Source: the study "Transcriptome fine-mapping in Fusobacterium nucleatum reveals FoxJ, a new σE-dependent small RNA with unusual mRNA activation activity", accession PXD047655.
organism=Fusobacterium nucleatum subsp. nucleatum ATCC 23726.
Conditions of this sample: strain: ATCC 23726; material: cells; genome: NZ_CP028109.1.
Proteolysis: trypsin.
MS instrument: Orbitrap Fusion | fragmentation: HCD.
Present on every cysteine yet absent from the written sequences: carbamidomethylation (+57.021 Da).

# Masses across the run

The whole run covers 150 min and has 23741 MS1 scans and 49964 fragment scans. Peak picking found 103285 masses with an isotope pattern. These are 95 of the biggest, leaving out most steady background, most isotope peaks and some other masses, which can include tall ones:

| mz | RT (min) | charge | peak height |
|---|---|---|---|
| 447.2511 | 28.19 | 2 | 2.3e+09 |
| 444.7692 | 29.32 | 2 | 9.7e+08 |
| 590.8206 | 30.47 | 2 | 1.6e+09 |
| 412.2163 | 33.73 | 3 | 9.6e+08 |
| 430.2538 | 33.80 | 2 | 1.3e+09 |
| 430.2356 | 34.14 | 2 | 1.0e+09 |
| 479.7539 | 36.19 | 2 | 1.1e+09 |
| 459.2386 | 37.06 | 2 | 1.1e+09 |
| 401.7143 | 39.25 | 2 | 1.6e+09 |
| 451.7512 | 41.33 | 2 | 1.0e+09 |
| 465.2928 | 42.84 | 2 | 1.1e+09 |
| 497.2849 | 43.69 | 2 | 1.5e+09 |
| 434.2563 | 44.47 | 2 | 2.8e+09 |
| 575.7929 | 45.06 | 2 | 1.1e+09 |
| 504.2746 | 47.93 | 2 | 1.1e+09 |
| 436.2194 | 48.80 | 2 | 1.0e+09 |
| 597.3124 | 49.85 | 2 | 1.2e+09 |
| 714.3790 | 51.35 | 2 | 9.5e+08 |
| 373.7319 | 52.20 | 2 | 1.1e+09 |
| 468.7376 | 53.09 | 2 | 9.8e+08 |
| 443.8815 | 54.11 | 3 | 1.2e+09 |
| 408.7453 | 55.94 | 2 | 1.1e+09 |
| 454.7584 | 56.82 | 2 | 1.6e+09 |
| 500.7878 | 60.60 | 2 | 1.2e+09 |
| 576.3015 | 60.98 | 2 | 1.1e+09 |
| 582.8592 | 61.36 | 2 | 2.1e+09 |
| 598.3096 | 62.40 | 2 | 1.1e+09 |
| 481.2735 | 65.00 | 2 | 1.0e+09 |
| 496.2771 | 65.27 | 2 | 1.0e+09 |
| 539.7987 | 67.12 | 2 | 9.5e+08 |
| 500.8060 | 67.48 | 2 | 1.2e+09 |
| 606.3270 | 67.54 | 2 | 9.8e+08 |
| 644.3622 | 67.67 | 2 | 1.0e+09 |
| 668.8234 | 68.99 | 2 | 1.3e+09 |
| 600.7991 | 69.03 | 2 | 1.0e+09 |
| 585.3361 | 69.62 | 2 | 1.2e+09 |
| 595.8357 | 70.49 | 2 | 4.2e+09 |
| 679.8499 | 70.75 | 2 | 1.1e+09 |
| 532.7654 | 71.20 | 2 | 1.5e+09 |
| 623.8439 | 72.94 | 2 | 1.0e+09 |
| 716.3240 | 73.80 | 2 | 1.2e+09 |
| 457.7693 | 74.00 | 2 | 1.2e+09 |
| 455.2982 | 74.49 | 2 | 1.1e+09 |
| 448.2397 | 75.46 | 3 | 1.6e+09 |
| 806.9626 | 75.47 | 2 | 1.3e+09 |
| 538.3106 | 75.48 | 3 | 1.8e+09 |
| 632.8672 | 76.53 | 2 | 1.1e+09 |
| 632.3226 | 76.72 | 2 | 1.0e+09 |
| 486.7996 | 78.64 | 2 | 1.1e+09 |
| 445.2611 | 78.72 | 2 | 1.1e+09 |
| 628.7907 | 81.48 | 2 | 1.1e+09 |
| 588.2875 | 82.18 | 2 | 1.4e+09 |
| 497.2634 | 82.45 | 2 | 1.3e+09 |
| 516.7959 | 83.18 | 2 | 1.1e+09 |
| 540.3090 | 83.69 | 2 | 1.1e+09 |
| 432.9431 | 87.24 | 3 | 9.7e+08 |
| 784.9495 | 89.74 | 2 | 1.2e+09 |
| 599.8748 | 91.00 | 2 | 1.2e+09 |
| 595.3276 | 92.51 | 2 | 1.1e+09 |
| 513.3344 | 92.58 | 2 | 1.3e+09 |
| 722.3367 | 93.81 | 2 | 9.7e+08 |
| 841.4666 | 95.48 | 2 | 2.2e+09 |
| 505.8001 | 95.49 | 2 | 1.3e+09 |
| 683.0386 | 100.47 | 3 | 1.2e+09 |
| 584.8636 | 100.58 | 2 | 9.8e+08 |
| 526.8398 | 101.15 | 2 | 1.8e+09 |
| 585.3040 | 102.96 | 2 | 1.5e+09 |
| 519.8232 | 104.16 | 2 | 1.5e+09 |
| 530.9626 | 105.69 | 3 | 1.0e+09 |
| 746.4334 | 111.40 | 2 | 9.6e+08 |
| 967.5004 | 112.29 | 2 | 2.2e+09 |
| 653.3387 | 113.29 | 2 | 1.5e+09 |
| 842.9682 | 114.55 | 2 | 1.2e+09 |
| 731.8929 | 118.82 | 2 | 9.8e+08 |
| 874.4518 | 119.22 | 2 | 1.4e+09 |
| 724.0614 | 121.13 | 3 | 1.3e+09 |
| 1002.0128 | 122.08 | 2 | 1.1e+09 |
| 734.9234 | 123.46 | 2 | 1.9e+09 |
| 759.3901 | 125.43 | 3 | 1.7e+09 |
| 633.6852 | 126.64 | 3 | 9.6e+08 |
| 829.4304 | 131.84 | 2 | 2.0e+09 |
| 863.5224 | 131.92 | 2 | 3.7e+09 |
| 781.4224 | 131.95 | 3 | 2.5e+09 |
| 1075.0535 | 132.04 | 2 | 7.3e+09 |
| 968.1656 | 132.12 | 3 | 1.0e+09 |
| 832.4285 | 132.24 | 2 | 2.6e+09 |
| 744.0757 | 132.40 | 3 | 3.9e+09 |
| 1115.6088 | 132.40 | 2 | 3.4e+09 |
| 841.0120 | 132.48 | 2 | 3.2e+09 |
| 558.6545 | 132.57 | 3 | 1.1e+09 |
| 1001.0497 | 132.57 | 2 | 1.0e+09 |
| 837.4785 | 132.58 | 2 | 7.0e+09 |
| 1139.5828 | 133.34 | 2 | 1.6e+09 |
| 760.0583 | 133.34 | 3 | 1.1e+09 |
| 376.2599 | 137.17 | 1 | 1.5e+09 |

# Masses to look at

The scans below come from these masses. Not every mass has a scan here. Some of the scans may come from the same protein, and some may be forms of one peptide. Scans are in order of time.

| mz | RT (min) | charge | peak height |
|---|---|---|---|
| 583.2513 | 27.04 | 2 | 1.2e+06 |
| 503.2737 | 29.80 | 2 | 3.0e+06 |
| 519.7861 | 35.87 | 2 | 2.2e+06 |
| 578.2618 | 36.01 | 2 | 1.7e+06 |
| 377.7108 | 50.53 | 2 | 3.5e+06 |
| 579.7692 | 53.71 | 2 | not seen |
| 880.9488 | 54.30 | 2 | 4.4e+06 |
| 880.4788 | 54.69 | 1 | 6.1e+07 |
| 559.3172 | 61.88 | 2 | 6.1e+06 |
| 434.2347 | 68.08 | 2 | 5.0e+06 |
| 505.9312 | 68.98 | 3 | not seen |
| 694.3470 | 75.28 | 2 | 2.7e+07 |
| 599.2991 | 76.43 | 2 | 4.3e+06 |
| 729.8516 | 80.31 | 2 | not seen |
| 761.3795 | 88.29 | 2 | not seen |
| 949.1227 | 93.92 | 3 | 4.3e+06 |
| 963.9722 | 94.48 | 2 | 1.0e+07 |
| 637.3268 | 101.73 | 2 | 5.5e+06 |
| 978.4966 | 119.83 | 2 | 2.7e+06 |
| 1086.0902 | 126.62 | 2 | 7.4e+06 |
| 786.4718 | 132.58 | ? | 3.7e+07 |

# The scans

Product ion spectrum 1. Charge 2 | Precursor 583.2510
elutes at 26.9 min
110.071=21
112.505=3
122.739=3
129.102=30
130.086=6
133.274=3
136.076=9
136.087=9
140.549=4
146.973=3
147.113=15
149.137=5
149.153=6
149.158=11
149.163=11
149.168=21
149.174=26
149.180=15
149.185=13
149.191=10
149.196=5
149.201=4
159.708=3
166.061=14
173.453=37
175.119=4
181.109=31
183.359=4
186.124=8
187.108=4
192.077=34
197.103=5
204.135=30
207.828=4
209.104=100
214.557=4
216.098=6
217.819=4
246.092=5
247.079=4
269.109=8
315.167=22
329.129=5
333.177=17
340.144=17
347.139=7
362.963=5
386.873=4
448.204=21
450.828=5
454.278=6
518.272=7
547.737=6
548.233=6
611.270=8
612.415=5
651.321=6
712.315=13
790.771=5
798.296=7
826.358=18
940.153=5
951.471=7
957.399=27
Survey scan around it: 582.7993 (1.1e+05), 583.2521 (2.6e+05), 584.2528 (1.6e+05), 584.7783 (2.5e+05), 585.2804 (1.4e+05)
Sequences that fit:
1) AHMNTYDEGK	99%
Source protein: Filamentous hemeagglutinin family domain protein (HMPREF0397_1811, D5RF26)
Labelled peaks: H immonium (110.071); y(1)-H2O (129.102); y(1)-NH3 (130.086); Y immonium (136.076); y(1) (147.113); a(2) (181.109); y(2)-H2O (186.124); y(2)-NH3 (187.108); y(2) (204.135); b(2) (209.104); int(NT) (216.098); int(MN) (246.092); int(HM) (269.109); y(3)-H2O (315.167); int(MNT-H2O) (329.129); y(3) (333.177); b(3) (340.144); int(MNT) (347.139); y(4) (448.204); y(9)++ (547.737); y(9)++ iso1 (548.233); y(5) (611.270); y(6) (712.315); y(7) (826.358); y(8) (957.399)

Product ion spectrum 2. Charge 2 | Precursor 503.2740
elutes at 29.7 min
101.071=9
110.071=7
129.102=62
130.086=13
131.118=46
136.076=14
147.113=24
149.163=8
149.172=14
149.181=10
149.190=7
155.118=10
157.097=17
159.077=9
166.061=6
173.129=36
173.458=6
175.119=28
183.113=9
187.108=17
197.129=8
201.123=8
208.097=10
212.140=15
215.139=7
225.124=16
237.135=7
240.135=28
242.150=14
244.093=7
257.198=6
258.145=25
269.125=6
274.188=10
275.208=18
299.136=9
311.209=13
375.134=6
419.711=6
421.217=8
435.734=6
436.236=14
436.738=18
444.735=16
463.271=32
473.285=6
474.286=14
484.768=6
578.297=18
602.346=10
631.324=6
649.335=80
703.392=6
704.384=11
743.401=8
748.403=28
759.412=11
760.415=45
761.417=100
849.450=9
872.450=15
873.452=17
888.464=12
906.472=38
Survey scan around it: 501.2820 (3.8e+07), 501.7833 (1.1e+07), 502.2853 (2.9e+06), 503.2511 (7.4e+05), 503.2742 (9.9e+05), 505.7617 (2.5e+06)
Sequences that fit:
1) VGTVADGMKK	99%
Source protein: Enoyl-CoA hydratase/isomerase family protein (HMPREF0397_1423, D5RDY8)
Labelled peaks: a(2) (129.102); y(1)-NH3 (130.086); y(1) (147.113); b(2) (157.097); b(3)-H2O (240.135); int(ADG) (244.093); y(2)-H2O (257.198); b(3) (258.145); y(2) (275.208); int(ADGM) (375.134); b(9)-H2O++ (421.217); y(9)-H2O++ (444.735); y(4) (463.271); y(5) (578.297); y(6)-H2O (631.324); y(6) (649.335); y(7) (748.403); y(8) (849.450); y(9)-H2O (888.464); y(9) (906.472)

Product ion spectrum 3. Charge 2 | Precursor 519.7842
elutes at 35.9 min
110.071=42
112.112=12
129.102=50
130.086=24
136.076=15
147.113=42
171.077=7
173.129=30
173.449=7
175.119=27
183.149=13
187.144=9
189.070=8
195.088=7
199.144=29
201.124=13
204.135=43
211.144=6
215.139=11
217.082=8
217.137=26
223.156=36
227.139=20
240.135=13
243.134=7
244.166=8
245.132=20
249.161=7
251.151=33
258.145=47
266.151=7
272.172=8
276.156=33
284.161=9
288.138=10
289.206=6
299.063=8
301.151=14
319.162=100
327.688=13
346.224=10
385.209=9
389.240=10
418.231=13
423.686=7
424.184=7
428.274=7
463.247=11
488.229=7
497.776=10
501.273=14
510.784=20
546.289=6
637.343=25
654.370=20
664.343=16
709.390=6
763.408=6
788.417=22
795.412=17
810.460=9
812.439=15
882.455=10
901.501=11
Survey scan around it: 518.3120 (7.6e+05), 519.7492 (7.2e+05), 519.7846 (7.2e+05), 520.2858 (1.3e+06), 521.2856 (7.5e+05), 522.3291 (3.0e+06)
Sequences that fit:
1) HLLENGVEK	99%
Source protein: ATPase (HMPREF0397_0315, D5RAT0)
Labelled peaks: H immonium (110.071); y(1)-H2O (129.102); y(1)-NH3 (130.086); y(1) (147.113); a(2) (223.156); b(2) (251.151); y(2)-H2O (258.145); y(2) (276.156); b(3)-H2O (346.224); precursor-H2O++ (510.784); y(5) (546.289); b(6) (664.343); b(7) (763.408); y(7) (788.417); y(8) (901.501)

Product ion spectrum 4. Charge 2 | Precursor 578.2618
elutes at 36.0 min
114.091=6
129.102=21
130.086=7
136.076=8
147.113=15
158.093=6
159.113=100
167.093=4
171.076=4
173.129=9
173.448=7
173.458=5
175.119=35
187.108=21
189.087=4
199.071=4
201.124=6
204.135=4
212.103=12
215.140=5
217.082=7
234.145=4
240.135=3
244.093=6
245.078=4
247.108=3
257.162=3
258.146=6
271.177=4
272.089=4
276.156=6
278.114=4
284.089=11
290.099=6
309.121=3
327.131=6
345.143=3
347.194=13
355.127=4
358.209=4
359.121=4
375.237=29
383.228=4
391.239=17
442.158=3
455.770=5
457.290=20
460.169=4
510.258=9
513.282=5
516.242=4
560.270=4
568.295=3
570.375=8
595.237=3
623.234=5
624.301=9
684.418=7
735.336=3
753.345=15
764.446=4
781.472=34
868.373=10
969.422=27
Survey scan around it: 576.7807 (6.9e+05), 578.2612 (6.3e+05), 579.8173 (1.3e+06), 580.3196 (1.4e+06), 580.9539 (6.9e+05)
Sequences that fit:
1) SVTDENYAEK	99%
Source protein: Filamentous hemeagglutinin family domain protein (HMPREF0397_1811, D5RF26)
Labelled peaks: y(1)-H2O (129.102); y(1)-NH3 (130.086); Y immonium (136.076); y(1) (147.113); a(2) (159.113); b(2) (187.108); y(2)-H2O (258.146); y(2) (276.156); y(3) (347.194); int(DEN) (359.121); int(TDEN) (460.169); y(4) (510.258); y(5) (624.301); y(6)-H2O (735.336); y(6) (753.345); y(7) (868.373); y(8) (969.422)

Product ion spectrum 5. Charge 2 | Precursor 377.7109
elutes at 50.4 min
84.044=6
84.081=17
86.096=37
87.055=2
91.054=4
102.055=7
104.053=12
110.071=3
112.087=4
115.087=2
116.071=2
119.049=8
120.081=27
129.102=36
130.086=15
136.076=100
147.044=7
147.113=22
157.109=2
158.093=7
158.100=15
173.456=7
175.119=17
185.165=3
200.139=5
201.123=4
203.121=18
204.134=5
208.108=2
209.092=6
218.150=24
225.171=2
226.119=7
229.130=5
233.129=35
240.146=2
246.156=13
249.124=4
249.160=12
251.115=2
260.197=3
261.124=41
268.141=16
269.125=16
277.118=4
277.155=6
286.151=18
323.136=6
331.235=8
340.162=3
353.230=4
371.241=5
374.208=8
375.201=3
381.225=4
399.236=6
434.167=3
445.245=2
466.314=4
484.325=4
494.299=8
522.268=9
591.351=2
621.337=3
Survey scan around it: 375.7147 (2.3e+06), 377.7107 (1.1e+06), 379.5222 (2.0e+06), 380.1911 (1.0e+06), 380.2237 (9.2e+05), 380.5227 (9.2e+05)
Sequences that fit: unknown

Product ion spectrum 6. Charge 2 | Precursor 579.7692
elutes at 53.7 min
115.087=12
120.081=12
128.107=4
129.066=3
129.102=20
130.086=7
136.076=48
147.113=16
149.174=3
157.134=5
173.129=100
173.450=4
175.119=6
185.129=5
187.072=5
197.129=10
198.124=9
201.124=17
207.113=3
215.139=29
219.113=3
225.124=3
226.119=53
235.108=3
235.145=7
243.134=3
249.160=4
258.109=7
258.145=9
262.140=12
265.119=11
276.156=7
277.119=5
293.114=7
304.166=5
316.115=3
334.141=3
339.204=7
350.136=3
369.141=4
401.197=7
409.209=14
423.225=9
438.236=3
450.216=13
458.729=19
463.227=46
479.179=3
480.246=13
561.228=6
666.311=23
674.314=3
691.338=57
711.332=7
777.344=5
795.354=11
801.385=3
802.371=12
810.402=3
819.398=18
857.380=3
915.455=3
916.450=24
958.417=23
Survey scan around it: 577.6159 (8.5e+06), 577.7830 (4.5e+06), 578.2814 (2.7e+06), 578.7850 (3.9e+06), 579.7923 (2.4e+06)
Sequences that fit:
1) TVYEGEAFDK	99%
Source protein: Peptidase propeptide and YPEB domain protein (HMPREF0397_0227, D5RAJ2)
Labelled peaks: F immonium (120.081); y(1)-H2O (129.102); y(1)-NH3 (130.086); Y immonium (136.076); y(1) (147.113); a(2) (173.129); int(EG) (187.072); b(2) (201.124); int(AF) (219.113); int(GEA) (258.109); y(2) (262.140); int(YE-CO) (265.119); int(YE) (293.114); int(EGE) (316.115); int(AFD) (334.141); int(YEG) (350.136); y(3) (409.209); int(YEGE) (479.179); y(4) (480.246); y(6) (666.311); y(7)-H2O (777.344); y(7) (795.354); y(8) (958.417)

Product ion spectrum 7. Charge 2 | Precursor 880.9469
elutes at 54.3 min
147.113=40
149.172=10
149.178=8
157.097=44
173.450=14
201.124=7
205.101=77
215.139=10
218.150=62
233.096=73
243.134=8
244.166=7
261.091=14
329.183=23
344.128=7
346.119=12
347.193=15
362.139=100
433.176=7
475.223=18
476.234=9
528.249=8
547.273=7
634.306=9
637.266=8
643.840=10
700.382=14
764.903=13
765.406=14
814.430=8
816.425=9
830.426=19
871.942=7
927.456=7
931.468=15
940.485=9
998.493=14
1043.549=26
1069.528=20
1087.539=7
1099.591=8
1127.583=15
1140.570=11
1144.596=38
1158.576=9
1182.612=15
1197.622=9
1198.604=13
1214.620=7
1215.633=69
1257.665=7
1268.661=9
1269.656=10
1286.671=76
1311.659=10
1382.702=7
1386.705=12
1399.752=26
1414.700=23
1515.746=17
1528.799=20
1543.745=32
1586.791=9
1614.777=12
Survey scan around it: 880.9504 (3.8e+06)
Sequences that fit:
1) TMELAATGRPVSAEEAK	99%
Source protein: Enoyl-CoA hydratase/isomerase family protein (HMPREF0397_1423, D5RDY8)
Labelled peaks: y(1) (147.113); y(2)-NH3 (201.124); a(2) (205.101); int(EL-CO) (215.139); y(2) (218.150); b(2) (233.096); int(EL) (243.134); int(ME) (261.091); y(3)-H2O (329.183); b(3)-H2O (344.128); y(3) (347.193); b(3) (362.139); b(4) (475.223); y(4) (476.234); b(5)-H2O (528.249); y(5) (547.273); y(6) (634.306); y(13)++ (643.840); y(14)++ (700.382); y(15)++ (764.903); y(15)++ iso1 (765.406); y(8) (830.426); precursor-H2O++ (871.942); b(9) (931.468); y(10) (1043.549); a(11) (1099.591); b(11) (1127.583); y(11) (1144.596); y(12)-H2O (1197.622); y(12)-NH3 (1198.604); b(12) (1214.620); y(12) (1215.633); y(13)-H2O (1268.661); y(13)-H2O iso1 (1269.656); y(13) (1286.671); a(14) (1386.705); y(14) (1399.752); b(14) (1414.700); a(15) (1515.746); y(15) (1528.799); b(15) (1543.745); a(16) (1586.791); b(16) (1614.777)

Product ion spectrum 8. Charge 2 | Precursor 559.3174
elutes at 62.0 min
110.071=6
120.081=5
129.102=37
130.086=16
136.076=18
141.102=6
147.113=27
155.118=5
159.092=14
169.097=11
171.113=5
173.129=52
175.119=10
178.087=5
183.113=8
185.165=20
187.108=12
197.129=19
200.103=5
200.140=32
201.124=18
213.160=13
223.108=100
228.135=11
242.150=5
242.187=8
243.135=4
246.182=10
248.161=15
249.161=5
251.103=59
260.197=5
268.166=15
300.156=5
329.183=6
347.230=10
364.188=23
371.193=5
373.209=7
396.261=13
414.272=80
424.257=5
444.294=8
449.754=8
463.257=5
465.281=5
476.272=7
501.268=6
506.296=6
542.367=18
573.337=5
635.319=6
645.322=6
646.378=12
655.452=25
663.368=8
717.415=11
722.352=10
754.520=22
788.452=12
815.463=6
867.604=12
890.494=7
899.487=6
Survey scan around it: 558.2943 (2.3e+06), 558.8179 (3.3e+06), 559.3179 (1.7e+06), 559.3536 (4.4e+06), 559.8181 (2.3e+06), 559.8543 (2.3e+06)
Sequences that fit:
1) SLQAAGLEVTK picked at isotope +1	90%
Source protein: Small ribosomal subunit protein uS11 (rpsK, Q8RE42)
Labelled peaks: y(1)-H2O (129.102); y(1)-NH3 (130.086); y(1) (147.113); a(2) (173.129); b(2)-H2O (183.113); int(AAG) (200.103); b(2) (201.124); int(AGL) (242.150); y(2) (248.161); int(GLE) (300.156); b(3) (329.183); y(3) (347.230); int(AGLE) (371.193); y(9)-H2O++ (449.754); y(4) (476.272); y(10)-H2O++ (506.296); y(6) (646.378); y(7) (717.415); y(8) (788.452); y(9)-NH3 (899.487)

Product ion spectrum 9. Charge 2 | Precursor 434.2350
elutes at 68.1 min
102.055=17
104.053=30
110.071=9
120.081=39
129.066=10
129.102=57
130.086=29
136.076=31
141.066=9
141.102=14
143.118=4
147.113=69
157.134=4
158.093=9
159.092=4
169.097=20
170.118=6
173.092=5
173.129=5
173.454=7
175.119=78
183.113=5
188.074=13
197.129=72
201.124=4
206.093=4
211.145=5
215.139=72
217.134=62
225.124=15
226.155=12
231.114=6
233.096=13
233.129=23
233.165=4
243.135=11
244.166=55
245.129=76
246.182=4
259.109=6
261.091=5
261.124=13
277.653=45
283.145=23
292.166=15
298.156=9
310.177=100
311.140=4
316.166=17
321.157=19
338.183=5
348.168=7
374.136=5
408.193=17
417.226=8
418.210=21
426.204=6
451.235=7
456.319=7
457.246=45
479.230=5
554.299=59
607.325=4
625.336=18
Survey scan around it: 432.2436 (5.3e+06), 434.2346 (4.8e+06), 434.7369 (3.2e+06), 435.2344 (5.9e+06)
Sequences that fit:
1) ELAPFYK	60%
2) EIAPFYK	25%
Source protein: ATPase (HMPREF0397_0315, D5RAT0)
Labelled peaks, assuming the first: a(1) (102.055); F immonium (120.081); y(1)-H2O (129.102); y(1)-NH3 (130.086); Y immonium (136.076); y(1) (147.113); a(2) (215.139); b(2)-H2O (225.124); b(2) (243.135); y(4)++ (277.653); y(2)-H2O (292.166); y(2) (310.177); int(APF) (316.166); int(PFY) (408.193); y(3) (457.246); int(APFY) (479.230); y(4) (554.299); y(5) (625.336)

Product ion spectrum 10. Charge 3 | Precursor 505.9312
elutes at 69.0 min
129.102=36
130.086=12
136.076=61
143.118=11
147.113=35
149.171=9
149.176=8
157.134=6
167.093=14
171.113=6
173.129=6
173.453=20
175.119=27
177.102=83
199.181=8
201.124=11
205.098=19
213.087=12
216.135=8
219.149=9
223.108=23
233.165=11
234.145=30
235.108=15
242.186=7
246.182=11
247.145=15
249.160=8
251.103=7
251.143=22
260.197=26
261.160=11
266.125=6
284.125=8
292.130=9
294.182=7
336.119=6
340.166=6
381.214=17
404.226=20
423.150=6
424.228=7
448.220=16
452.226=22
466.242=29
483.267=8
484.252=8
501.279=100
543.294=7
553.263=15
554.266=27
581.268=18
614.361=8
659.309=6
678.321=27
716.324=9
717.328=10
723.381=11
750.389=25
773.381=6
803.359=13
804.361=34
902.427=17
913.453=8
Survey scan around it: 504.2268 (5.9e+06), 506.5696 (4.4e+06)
Sequences that fit:
1) KWLDETEIPTQR	99%
Source protein: Enoyl-CoA hydratase/isomerase family protein (HMPREF0397_1423, D5RDY8)
Labelled peaks: y(1) (175.119); y(4)++ (251.143); y(3) (404.226); y(4)-H2O (483.267); y(4)-NH3 (484.252); y(4) (501.279); b(4) (543.294); y(5) (614.361); b(6) (773.381); b(7) (902.427)

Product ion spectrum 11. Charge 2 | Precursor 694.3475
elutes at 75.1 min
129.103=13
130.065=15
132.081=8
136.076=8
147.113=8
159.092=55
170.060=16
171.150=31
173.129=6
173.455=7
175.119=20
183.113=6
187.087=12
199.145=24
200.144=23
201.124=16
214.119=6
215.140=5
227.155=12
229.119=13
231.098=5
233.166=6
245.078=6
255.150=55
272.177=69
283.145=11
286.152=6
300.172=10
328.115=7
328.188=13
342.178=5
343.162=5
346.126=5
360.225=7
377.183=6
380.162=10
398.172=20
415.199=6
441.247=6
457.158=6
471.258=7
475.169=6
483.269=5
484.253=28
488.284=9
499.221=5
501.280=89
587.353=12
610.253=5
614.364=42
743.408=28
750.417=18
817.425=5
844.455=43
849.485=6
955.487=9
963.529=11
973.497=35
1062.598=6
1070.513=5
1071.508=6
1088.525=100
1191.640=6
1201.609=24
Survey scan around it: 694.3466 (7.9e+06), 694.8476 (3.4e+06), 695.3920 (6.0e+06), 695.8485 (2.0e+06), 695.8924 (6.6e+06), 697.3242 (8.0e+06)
Compared with scan 10, the neutral mass is about 128.09 Da lighter. Shared peaks include that scan's y(1), y(4) and y(5). Shifted by that mass: that scan's b(4) to 415.199 (b(3) here).
Sequences that fit:
1) WLDETEIPTQR	99%
Source protein: Enoyl-CoA hydratase/isomerase family protein (HMPREF0397_1423, D5RDY8)
Labelled peaks: W immonium (159.092); y(1) (175.119); int(LD-CO) (201.124); int(LD) (229.119); int(ET) (231.098); int(DE) (245.078); a(2) (272.177); y(2)-NH3 (286.152); b(2) (300.172); int(DET-H2O) (328.115); int(DET) (346.126); b(3) (415.199); int(DETE) (475.169); y(4)-H2O (483.269); y(4)-NH3 (484.253); y(4) (501.280); y(5) (614.364); y(6) (743.408); y(7) (844.455); y(8)-H2O (955.487); y(8) (973.497); y(9)-H2O (1070.513); y(9)-NH3 (1071.508); y(9) (1088.525); y(10) (1201.609)

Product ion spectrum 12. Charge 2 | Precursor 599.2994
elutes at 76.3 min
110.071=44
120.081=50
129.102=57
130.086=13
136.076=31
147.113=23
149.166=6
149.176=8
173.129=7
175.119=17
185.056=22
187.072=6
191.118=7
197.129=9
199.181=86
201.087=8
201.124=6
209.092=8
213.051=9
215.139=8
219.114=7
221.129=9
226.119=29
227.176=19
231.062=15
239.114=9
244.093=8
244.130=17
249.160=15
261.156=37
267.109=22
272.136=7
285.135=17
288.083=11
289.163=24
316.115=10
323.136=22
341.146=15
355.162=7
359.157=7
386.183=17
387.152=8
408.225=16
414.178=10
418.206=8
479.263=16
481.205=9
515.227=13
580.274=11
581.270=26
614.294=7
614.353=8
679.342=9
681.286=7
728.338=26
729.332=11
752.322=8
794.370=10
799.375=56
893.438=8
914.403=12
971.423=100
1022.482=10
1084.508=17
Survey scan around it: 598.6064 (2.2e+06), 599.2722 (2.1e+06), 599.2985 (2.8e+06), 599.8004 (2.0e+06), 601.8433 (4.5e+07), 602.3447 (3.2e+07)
Sequences that fit:
1) LLGDAFYENR	99%
Source protein: Filamentous hemeagglutinin family domain protein (HMPREF0397_1811, D5RF26)
Labelled peaks: F immonium (120.081); Y immonium (136.076); y(1) (175.119); int(DA) (187.072); int(AF-CO) (191.118); a(2) (199.181); int(AF) (219.114); b(2) (227.176); int(EN) (244.093); y(2)-NH3 (272.136); y(2) (289.163); y(3) (418.206); y(4) (581.270); y(5) (728.338); y(6) (799.375); y(7) (914.403); y(8) (971.423); y(9) (1084.508)

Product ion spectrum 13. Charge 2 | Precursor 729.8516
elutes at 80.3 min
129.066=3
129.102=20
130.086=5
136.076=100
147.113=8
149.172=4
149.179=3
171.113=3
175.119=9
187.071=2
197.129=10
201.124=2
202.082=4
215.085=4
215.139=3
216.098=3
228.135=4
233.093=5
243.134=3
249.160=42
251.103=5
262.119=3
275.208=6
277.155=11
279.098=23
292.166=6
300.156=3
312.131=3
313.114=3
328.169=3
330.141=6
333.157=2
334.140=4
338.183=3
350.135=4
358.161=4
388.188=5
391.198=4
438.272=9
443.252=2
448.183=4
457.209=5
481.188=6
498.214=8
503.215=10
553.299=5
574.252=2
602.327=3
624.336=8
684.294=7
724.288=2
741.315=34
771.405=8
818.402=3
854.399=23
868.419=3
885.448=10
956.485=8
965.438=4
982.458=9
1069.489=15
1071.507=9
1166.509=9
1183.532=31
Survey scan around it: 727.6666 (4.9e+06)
Sequences that fit:
1) [Gln->pyro-Glu]-QIYDANFADYKK	99%
Source protein: Enoyl-CoA hydratase/isomerase family protein (HMPREF0397_1423, D5RDY8)
Labelled peaks: y(1)-H2O (129.102); y(1)-NH3 (130.086); Y immonium (136.076); y(1) (147.113); a(2) (197.129); y(2) (275.208); int(ANF) (333.157); int(FAD) (334.140); int(YDA) (350.135); b(3) (388.188); y(3) (438.272); int(DANF) (448.183); b(4) (503.215); y(4) (553.299); b(5) (574.252); y(5) (624.336); y(6) (771.405); y(7)-NH3 (868.419); y(7) (885.448); y(8) (956.485); y(9) (1071.507)
Probably co-isolated: YINSQLGWCYR (2+, m/z 730.35): y(1) (175.119); b(2) (277.155); y(2) (338.183); b(3) (391.198); y(3) (498.214); y(4) (684.294); y(5) (741.315); y(6) (854.399); y(7) (982.458); y(8) (1069.489); y(9) (1183.532)

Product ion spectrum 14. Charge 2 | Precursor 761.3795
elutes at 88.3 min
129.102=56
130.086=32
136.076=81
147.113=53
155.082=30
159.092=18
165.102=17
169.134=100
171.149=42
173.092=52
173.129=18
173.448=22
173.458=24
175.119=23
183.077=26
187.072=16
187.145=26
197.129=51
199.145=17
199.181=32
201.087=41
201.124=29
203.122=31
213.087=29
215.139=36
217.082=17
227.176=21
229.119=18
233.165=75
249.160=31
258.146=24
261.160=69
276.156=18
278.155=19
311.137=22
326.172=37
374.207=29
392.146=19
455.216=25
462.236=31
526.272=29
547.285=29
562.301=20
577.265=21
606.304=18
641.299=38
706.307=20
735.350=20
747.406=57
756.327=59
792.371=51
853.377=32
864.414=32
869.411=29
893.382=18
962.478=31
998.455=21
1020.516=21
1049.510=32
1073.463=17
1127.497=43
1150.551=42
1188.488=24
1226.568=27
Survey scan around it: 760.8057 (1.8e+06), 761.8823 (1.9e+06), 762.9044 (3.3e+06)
Sequences that fit:
1) VVPVEELN[Deamidated]DFTMK	99%
Source protein: Enoyl-CoA hydratase/isomerase family protein (HMPREF0397_1423, D5RDY8)
Labelled peaks: y(1)-H2O (129.102); y(1)-NH3 (130.086); y(1) (147.113); a(2) (171.149); b(2) (199.145); y(2) (278.155); y(4) (526.272); y(5) (641.299); y(6) (756.327); y(7) (869.411); y(8) (998.455); y(9) (1127.497); y(10) (1226.568)

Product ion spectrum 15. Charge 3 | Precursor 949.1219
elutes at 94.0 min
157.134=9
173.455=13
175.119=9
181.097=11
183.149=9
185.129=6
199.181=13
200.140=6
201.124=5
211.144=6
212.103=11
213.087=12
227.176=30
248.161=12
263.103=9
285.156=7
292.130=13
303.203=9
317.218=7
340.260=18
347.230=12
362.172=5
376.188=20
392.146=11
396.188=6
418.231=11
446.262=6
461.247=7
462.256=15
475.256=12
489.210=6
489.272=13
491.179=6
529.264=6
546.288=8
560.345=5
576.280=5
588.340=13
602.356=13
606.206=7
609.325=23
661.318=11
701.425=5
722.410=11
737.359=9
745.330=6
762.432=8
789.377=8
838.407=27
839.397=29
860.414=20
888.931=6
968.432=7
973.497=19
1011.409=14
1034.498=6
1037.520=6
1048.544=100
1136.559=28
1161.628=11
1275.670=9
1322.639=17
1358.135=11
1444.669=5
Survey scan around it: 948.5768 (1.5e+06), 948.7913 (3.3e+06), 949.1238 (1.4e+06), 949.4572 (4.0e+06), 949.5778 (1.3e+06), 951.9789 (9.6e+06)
Sequences that fit:
1) IAPDYDDKYNPNYNLPITFEQASR picked at isotope +1	80%
2) anything else	20%
Source protein: Peptidase propeptide and YPEB domain protein (HMPREF0397_0227, D5RAJ2), if the peptide is right
Labelled peaks: a(2) (157.134); y(1) (175.119); b(2) (185.129); y(4) (461.247); int(YNPN) (489.210); int(PDYD) (491.179); int(PDYDD) (606.206); y(6) (737.359); y(7) (838.407); y(9) (1048.544); y(10) (1161.628); y(11) (1275.670)

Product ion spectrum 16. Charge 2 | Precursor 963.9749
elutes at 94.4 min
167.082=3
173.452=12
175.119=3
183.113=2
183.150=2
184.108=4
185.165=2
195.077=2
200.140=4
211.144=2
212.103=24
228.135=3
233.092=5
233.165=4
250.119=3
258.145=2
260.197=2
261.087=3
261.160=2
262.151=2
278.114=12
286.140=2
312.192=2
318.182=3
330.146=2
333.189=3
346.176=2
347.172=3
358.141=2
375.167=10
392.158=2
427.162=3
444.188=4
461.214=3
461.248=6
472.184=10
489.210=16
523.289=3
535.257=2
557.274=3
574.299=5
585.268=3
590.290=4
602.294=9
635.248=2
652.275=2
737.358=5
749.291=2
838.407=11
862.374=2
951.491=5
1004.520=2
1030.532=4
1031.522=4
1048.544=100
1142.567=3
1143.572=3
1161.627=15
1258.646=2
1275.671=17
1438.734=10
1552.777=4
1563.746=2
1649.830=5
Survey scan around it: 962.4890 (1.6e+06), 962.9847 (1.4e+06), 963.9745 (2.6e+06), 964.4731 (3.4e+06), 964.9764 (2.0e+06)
Sequences that fit:
1) YNPNYNLPITFEQASR	99%
Source protein: Peptidase propeptide and YPEB domain protein (HMPREF0397_0227, D5RAJ2)
Labelled peaks: y(1) (175.119); int(LP-CO) (183.150); int(NP-CO) (184.108); int(NL-CO) (200.140); int(LP) (211.144); int(NP) (212.103); int(NL) (228.135); a(2) (250.119); b(2)-NH3 (261.087); y(2) (262.151); b(2) (278.114); int(PIT) (312.192); y(3) (333.189); a(3) (347.172); b(3)-NH3 (358.141); b(3) (375.167); int(NYN) (392.158); a(4) (461.214); y(4) (461.248); b(4)-NH3 (472.184); b(4) (489.210); y(5) (590.290); int(PNYNL) (602.294); b(5)-NH3 (635.248); b(5) (652.275); y(6) (737.358); b(6)-NH3 (749.291); y(7) (838.407); b(7)-NH3 (862.374); y(8) (951.491); y(9)-H2O (1030.532); y(9)-NH3 (1031.522); y(9) (1048.544); y(10) (1161.627); y(11)-NH3 (1258.646); y(11) (1275.671); y(12) (1438.734); y(13) (1552.777); y(14) (1649.830)

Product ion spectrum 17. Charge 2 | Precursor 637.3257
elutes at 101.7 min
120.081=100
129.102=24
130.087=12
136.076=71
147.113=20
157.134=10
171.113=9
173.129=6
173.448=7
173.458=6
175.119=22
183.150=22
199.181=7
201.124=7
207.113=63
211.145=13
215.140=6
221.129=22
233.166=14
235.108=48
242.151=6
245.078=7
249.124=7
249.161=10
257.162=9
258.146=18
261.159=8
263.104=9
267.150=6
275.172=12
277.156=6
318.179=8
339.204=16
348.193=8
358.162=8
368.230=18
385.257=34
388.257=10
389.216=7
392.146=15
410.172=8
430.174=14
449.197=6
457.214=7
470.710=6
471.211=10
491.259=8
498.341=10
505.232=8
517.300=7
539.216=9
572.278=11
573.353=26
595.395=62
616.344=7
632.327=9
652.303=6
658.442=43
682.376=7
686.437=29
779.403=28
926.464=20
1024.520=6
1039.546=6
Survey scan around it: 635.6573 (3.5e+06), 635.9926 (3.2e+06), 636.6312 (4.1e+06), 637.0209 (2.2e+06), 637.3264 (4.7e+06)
Sequences that fit:
1) AYLFFDEIQK	99%
Source protein: ATPase (HMPREF0397_0315, D5RAT0)
Labelled peaks: F immonium (120.081); y(1)-H2O (129.102); y(1)-NH3 (130.087); Y immonium (136.076); y(1) (147.113); a(2) (207.113); int(LF-CO) (233.166); b(2) (235.108); int(IQ) (242.151); int(DE) (245.078); int(YL-CO) (249.161); y(2)-H2O (257.162); y(2)-NH3 (258.146); int(LF) (261.159); int(FD) (263.104); y(2) (275.172); int(YL) (277.156); b(3) (348.193); int(DEI) (358.162); y(3) (388.257); int(FDE) (392.146); int(FFD) (410.172); int(FDEI) (505.232); y(4) (517.300); int(FFDE) (539.216); y(5) (632.327); y(6) (779.403); y(7) (926.464); y(8) (1039.546)
Probably co-isolated: YEHMDNFDNFPIPLR (3+, m/z 636.63): y(1) (175.119); y(3) (385.257); b(3) (430.174); y(4) (498.341); y(5) (595.395)

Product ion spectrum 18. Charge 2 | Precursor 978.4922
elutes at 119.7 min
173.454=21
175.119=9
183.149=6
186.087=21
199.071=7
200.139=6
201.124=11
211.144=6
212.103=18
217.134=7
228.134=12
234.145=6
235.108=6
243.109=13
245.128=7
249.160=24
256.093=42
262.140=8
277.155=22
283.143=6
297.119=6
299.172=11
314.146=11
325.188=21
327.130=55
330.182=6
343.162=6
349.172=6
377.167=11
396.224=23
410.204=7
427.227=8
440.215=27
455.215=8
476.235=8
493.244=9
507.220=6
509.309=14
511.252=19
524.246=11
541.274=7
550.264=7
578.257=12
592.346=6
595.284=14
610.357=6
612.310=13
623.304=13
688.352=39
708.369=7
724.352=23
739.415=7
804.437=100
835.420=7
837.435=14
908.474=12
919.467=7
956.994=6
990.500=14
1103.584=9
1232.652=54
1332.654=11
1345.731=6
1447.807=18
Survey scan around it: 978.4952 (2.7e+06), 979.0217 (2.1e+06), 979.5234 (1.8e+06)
Sequences that fit:
1) IYFSINDIADPNLAFSR	90%
Source protein: Filamentous hemeagglutinin family domain protein (HMPREF0397_1811, D5RF26)
Labelled peaks: y(1) (175.119); a(2) (249.160); b(2) (277.155); int(NLA) (299.172); int(PNL) (325.188); int(DPN) (327.130); int(IND) (343.162); a(3) (396.224); int(DPNL) (440.215); b(4)-H2O (493.244); b(4) (511.252); y(7) (804.437); y(8) (919.467); y(9) (990.500); y(10) (1103.584); y(12) (1332.654)

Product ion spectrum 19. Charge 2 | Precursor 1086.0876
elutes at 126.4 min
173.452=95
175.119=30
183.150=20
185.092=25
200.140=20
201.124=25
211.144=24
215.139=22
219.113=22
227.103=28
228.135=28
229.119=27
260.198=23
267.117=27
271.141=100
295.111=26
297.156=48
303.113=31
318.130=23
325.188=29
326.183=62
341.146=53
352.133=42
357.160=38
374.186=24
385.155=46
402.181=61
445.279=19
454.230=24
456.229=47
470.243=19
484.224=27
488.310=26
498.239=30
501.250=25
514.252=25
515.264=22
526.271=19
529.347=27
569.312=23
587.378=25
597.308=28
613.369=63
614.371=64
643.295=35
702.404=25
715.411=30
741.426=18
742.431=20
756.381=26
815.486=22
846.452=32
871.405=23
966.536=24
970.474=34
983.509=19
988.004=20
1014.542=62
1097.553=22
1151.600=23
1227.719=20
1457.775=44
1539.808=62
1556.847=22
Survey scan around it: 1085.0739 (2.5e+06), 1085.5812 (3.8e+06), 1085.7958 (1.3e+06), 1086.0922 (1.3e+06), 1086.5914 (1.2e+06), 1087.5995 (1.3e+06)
Sequences that fit: no reliable match
Some peaks fit a peptide that may have been co-isolated: VGNMVLVDDGLLELDVVEIK (2+, m/z 1085.59): y(2) (260.198); b(3) (271.141); b(4) (402.181); y(4) (488.310); b(5) (501.250); y(5) (587.378); y(6) (702.404); y(7) (815.486); y(11) (1227.719); y(13) (1457.775); y(14) (1556.847)

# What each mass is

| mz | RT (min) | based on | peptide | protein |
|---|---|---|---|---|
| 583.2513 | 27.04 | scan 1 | AHMNTYDEGK | Filamentous hemeagglutinin family domain protein (D5RF26) |
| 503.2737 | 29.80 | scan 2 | VGTVADGMKK | Enoyl-CoA hydratase/isomerase family protein (D5RDY8) |
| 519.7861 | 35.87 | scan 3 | HLLENGVEK | ATPase (D5RAT0) |
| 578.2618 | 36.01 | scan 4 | SVTDENYAEK | Filamentous hemeagglutinin family domain protein (D5RF26) |
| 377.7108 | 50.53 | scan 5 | not assigned | - |
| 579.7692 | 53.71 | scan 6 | TVYEGEAFDK | Peptidase propeptide and YPEB domain protein (D5RAJ2) |
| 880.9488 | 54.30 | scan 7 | TMELAATGRPVSAEEAK | Enoyl-CoA hydratase/isomerase family protein (D5RDY8) |
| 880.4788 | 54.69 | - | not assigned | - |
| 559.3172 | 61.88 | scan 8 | SLQAAGLEVTK picked at isotope +1 | rpsK |
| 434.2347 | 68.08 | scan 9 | ELAPFYK (I or L uncertain) | ATPase (D5RAT0) |
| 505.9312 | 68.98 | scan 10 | KWLDETEIPTQR | Enoyl-CoA hydratase/isomerase family protein (D5RDY8) |
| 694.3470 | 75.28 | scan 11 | WLDETEIPTQR | Enoyl-CoA hydratase/isomerase family protein (D5RDY8) |
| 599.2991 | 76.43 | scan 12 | LLGDAFYENR | Filamentous hemeagglutinin family domain protein (D5RF26) |
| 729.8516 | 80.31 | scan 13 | [Gln->pyro-Glu]-QIYDANFADYKK | Enoyl-CoA hydratase/isomerase family protein (D5RDY8) |
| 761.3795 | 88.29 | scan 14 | VVPVEELN[Deamidated]DFTMK | Enoyl-CoA hydratase/isomerase family protein (D5RDY8) |
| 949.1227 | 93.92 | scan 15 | IAPDYDDKYNPNYNLPITFEQASR picked at isotope +1 (uncertain) | Peptidase propeptide and YPEB domain protein (D5RAJ2), if the peptide is right |
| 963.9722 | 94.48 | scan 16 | YNPNYNLPITFEQASR | Peptidase propeptide and YPEB domain protein (D5RAJ2) |
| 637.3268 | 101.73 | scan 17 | AYLFFDEIQK | ATPase (D5RAT0) |
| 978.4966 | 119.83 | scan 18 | IYFSINDIADPNLAFSR | Filamentous hemeagglutinin family domain protein (D5RF26) |
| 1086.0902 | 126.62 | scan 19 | not assigned | - |
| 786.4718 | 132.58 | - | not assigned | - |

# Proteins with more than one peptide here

- Scans 1, 4, 12 and 18: 4 peptides of Filamentous hemeagglutinin family domain protein (HMPREF0397_1811, D5RF26). These scans cover residues 1262-1271, 1671-1680, 2341-2357 and 2364-2373 of its 2634 residues.
- Scans 2, 7, 10, 11, 13 and 14: 6 peptides of Enoyl-CoA hydratase/isomerase family protein (HMPREF0397_1423, D5RDY8). These scans cover residues 89-98, 161-177, 185-197 and 216-238 of its 264 residues.
- Scans 3, 9 and 17: 3 peptides of ATPase (HMPREF0397_0315, D5RAT0). These scans cover residues 48-56, 91-100 and 394-400 of its 438 residues.
- Scans 6 and 16: 2 peptides of Peptidase propeptide and YPEB domain protein (HMPREF0397_0227, D5RAJ2). These scans cover residues 54-63 and 89-104 of its 158 residues. Scan 15 may belong here too.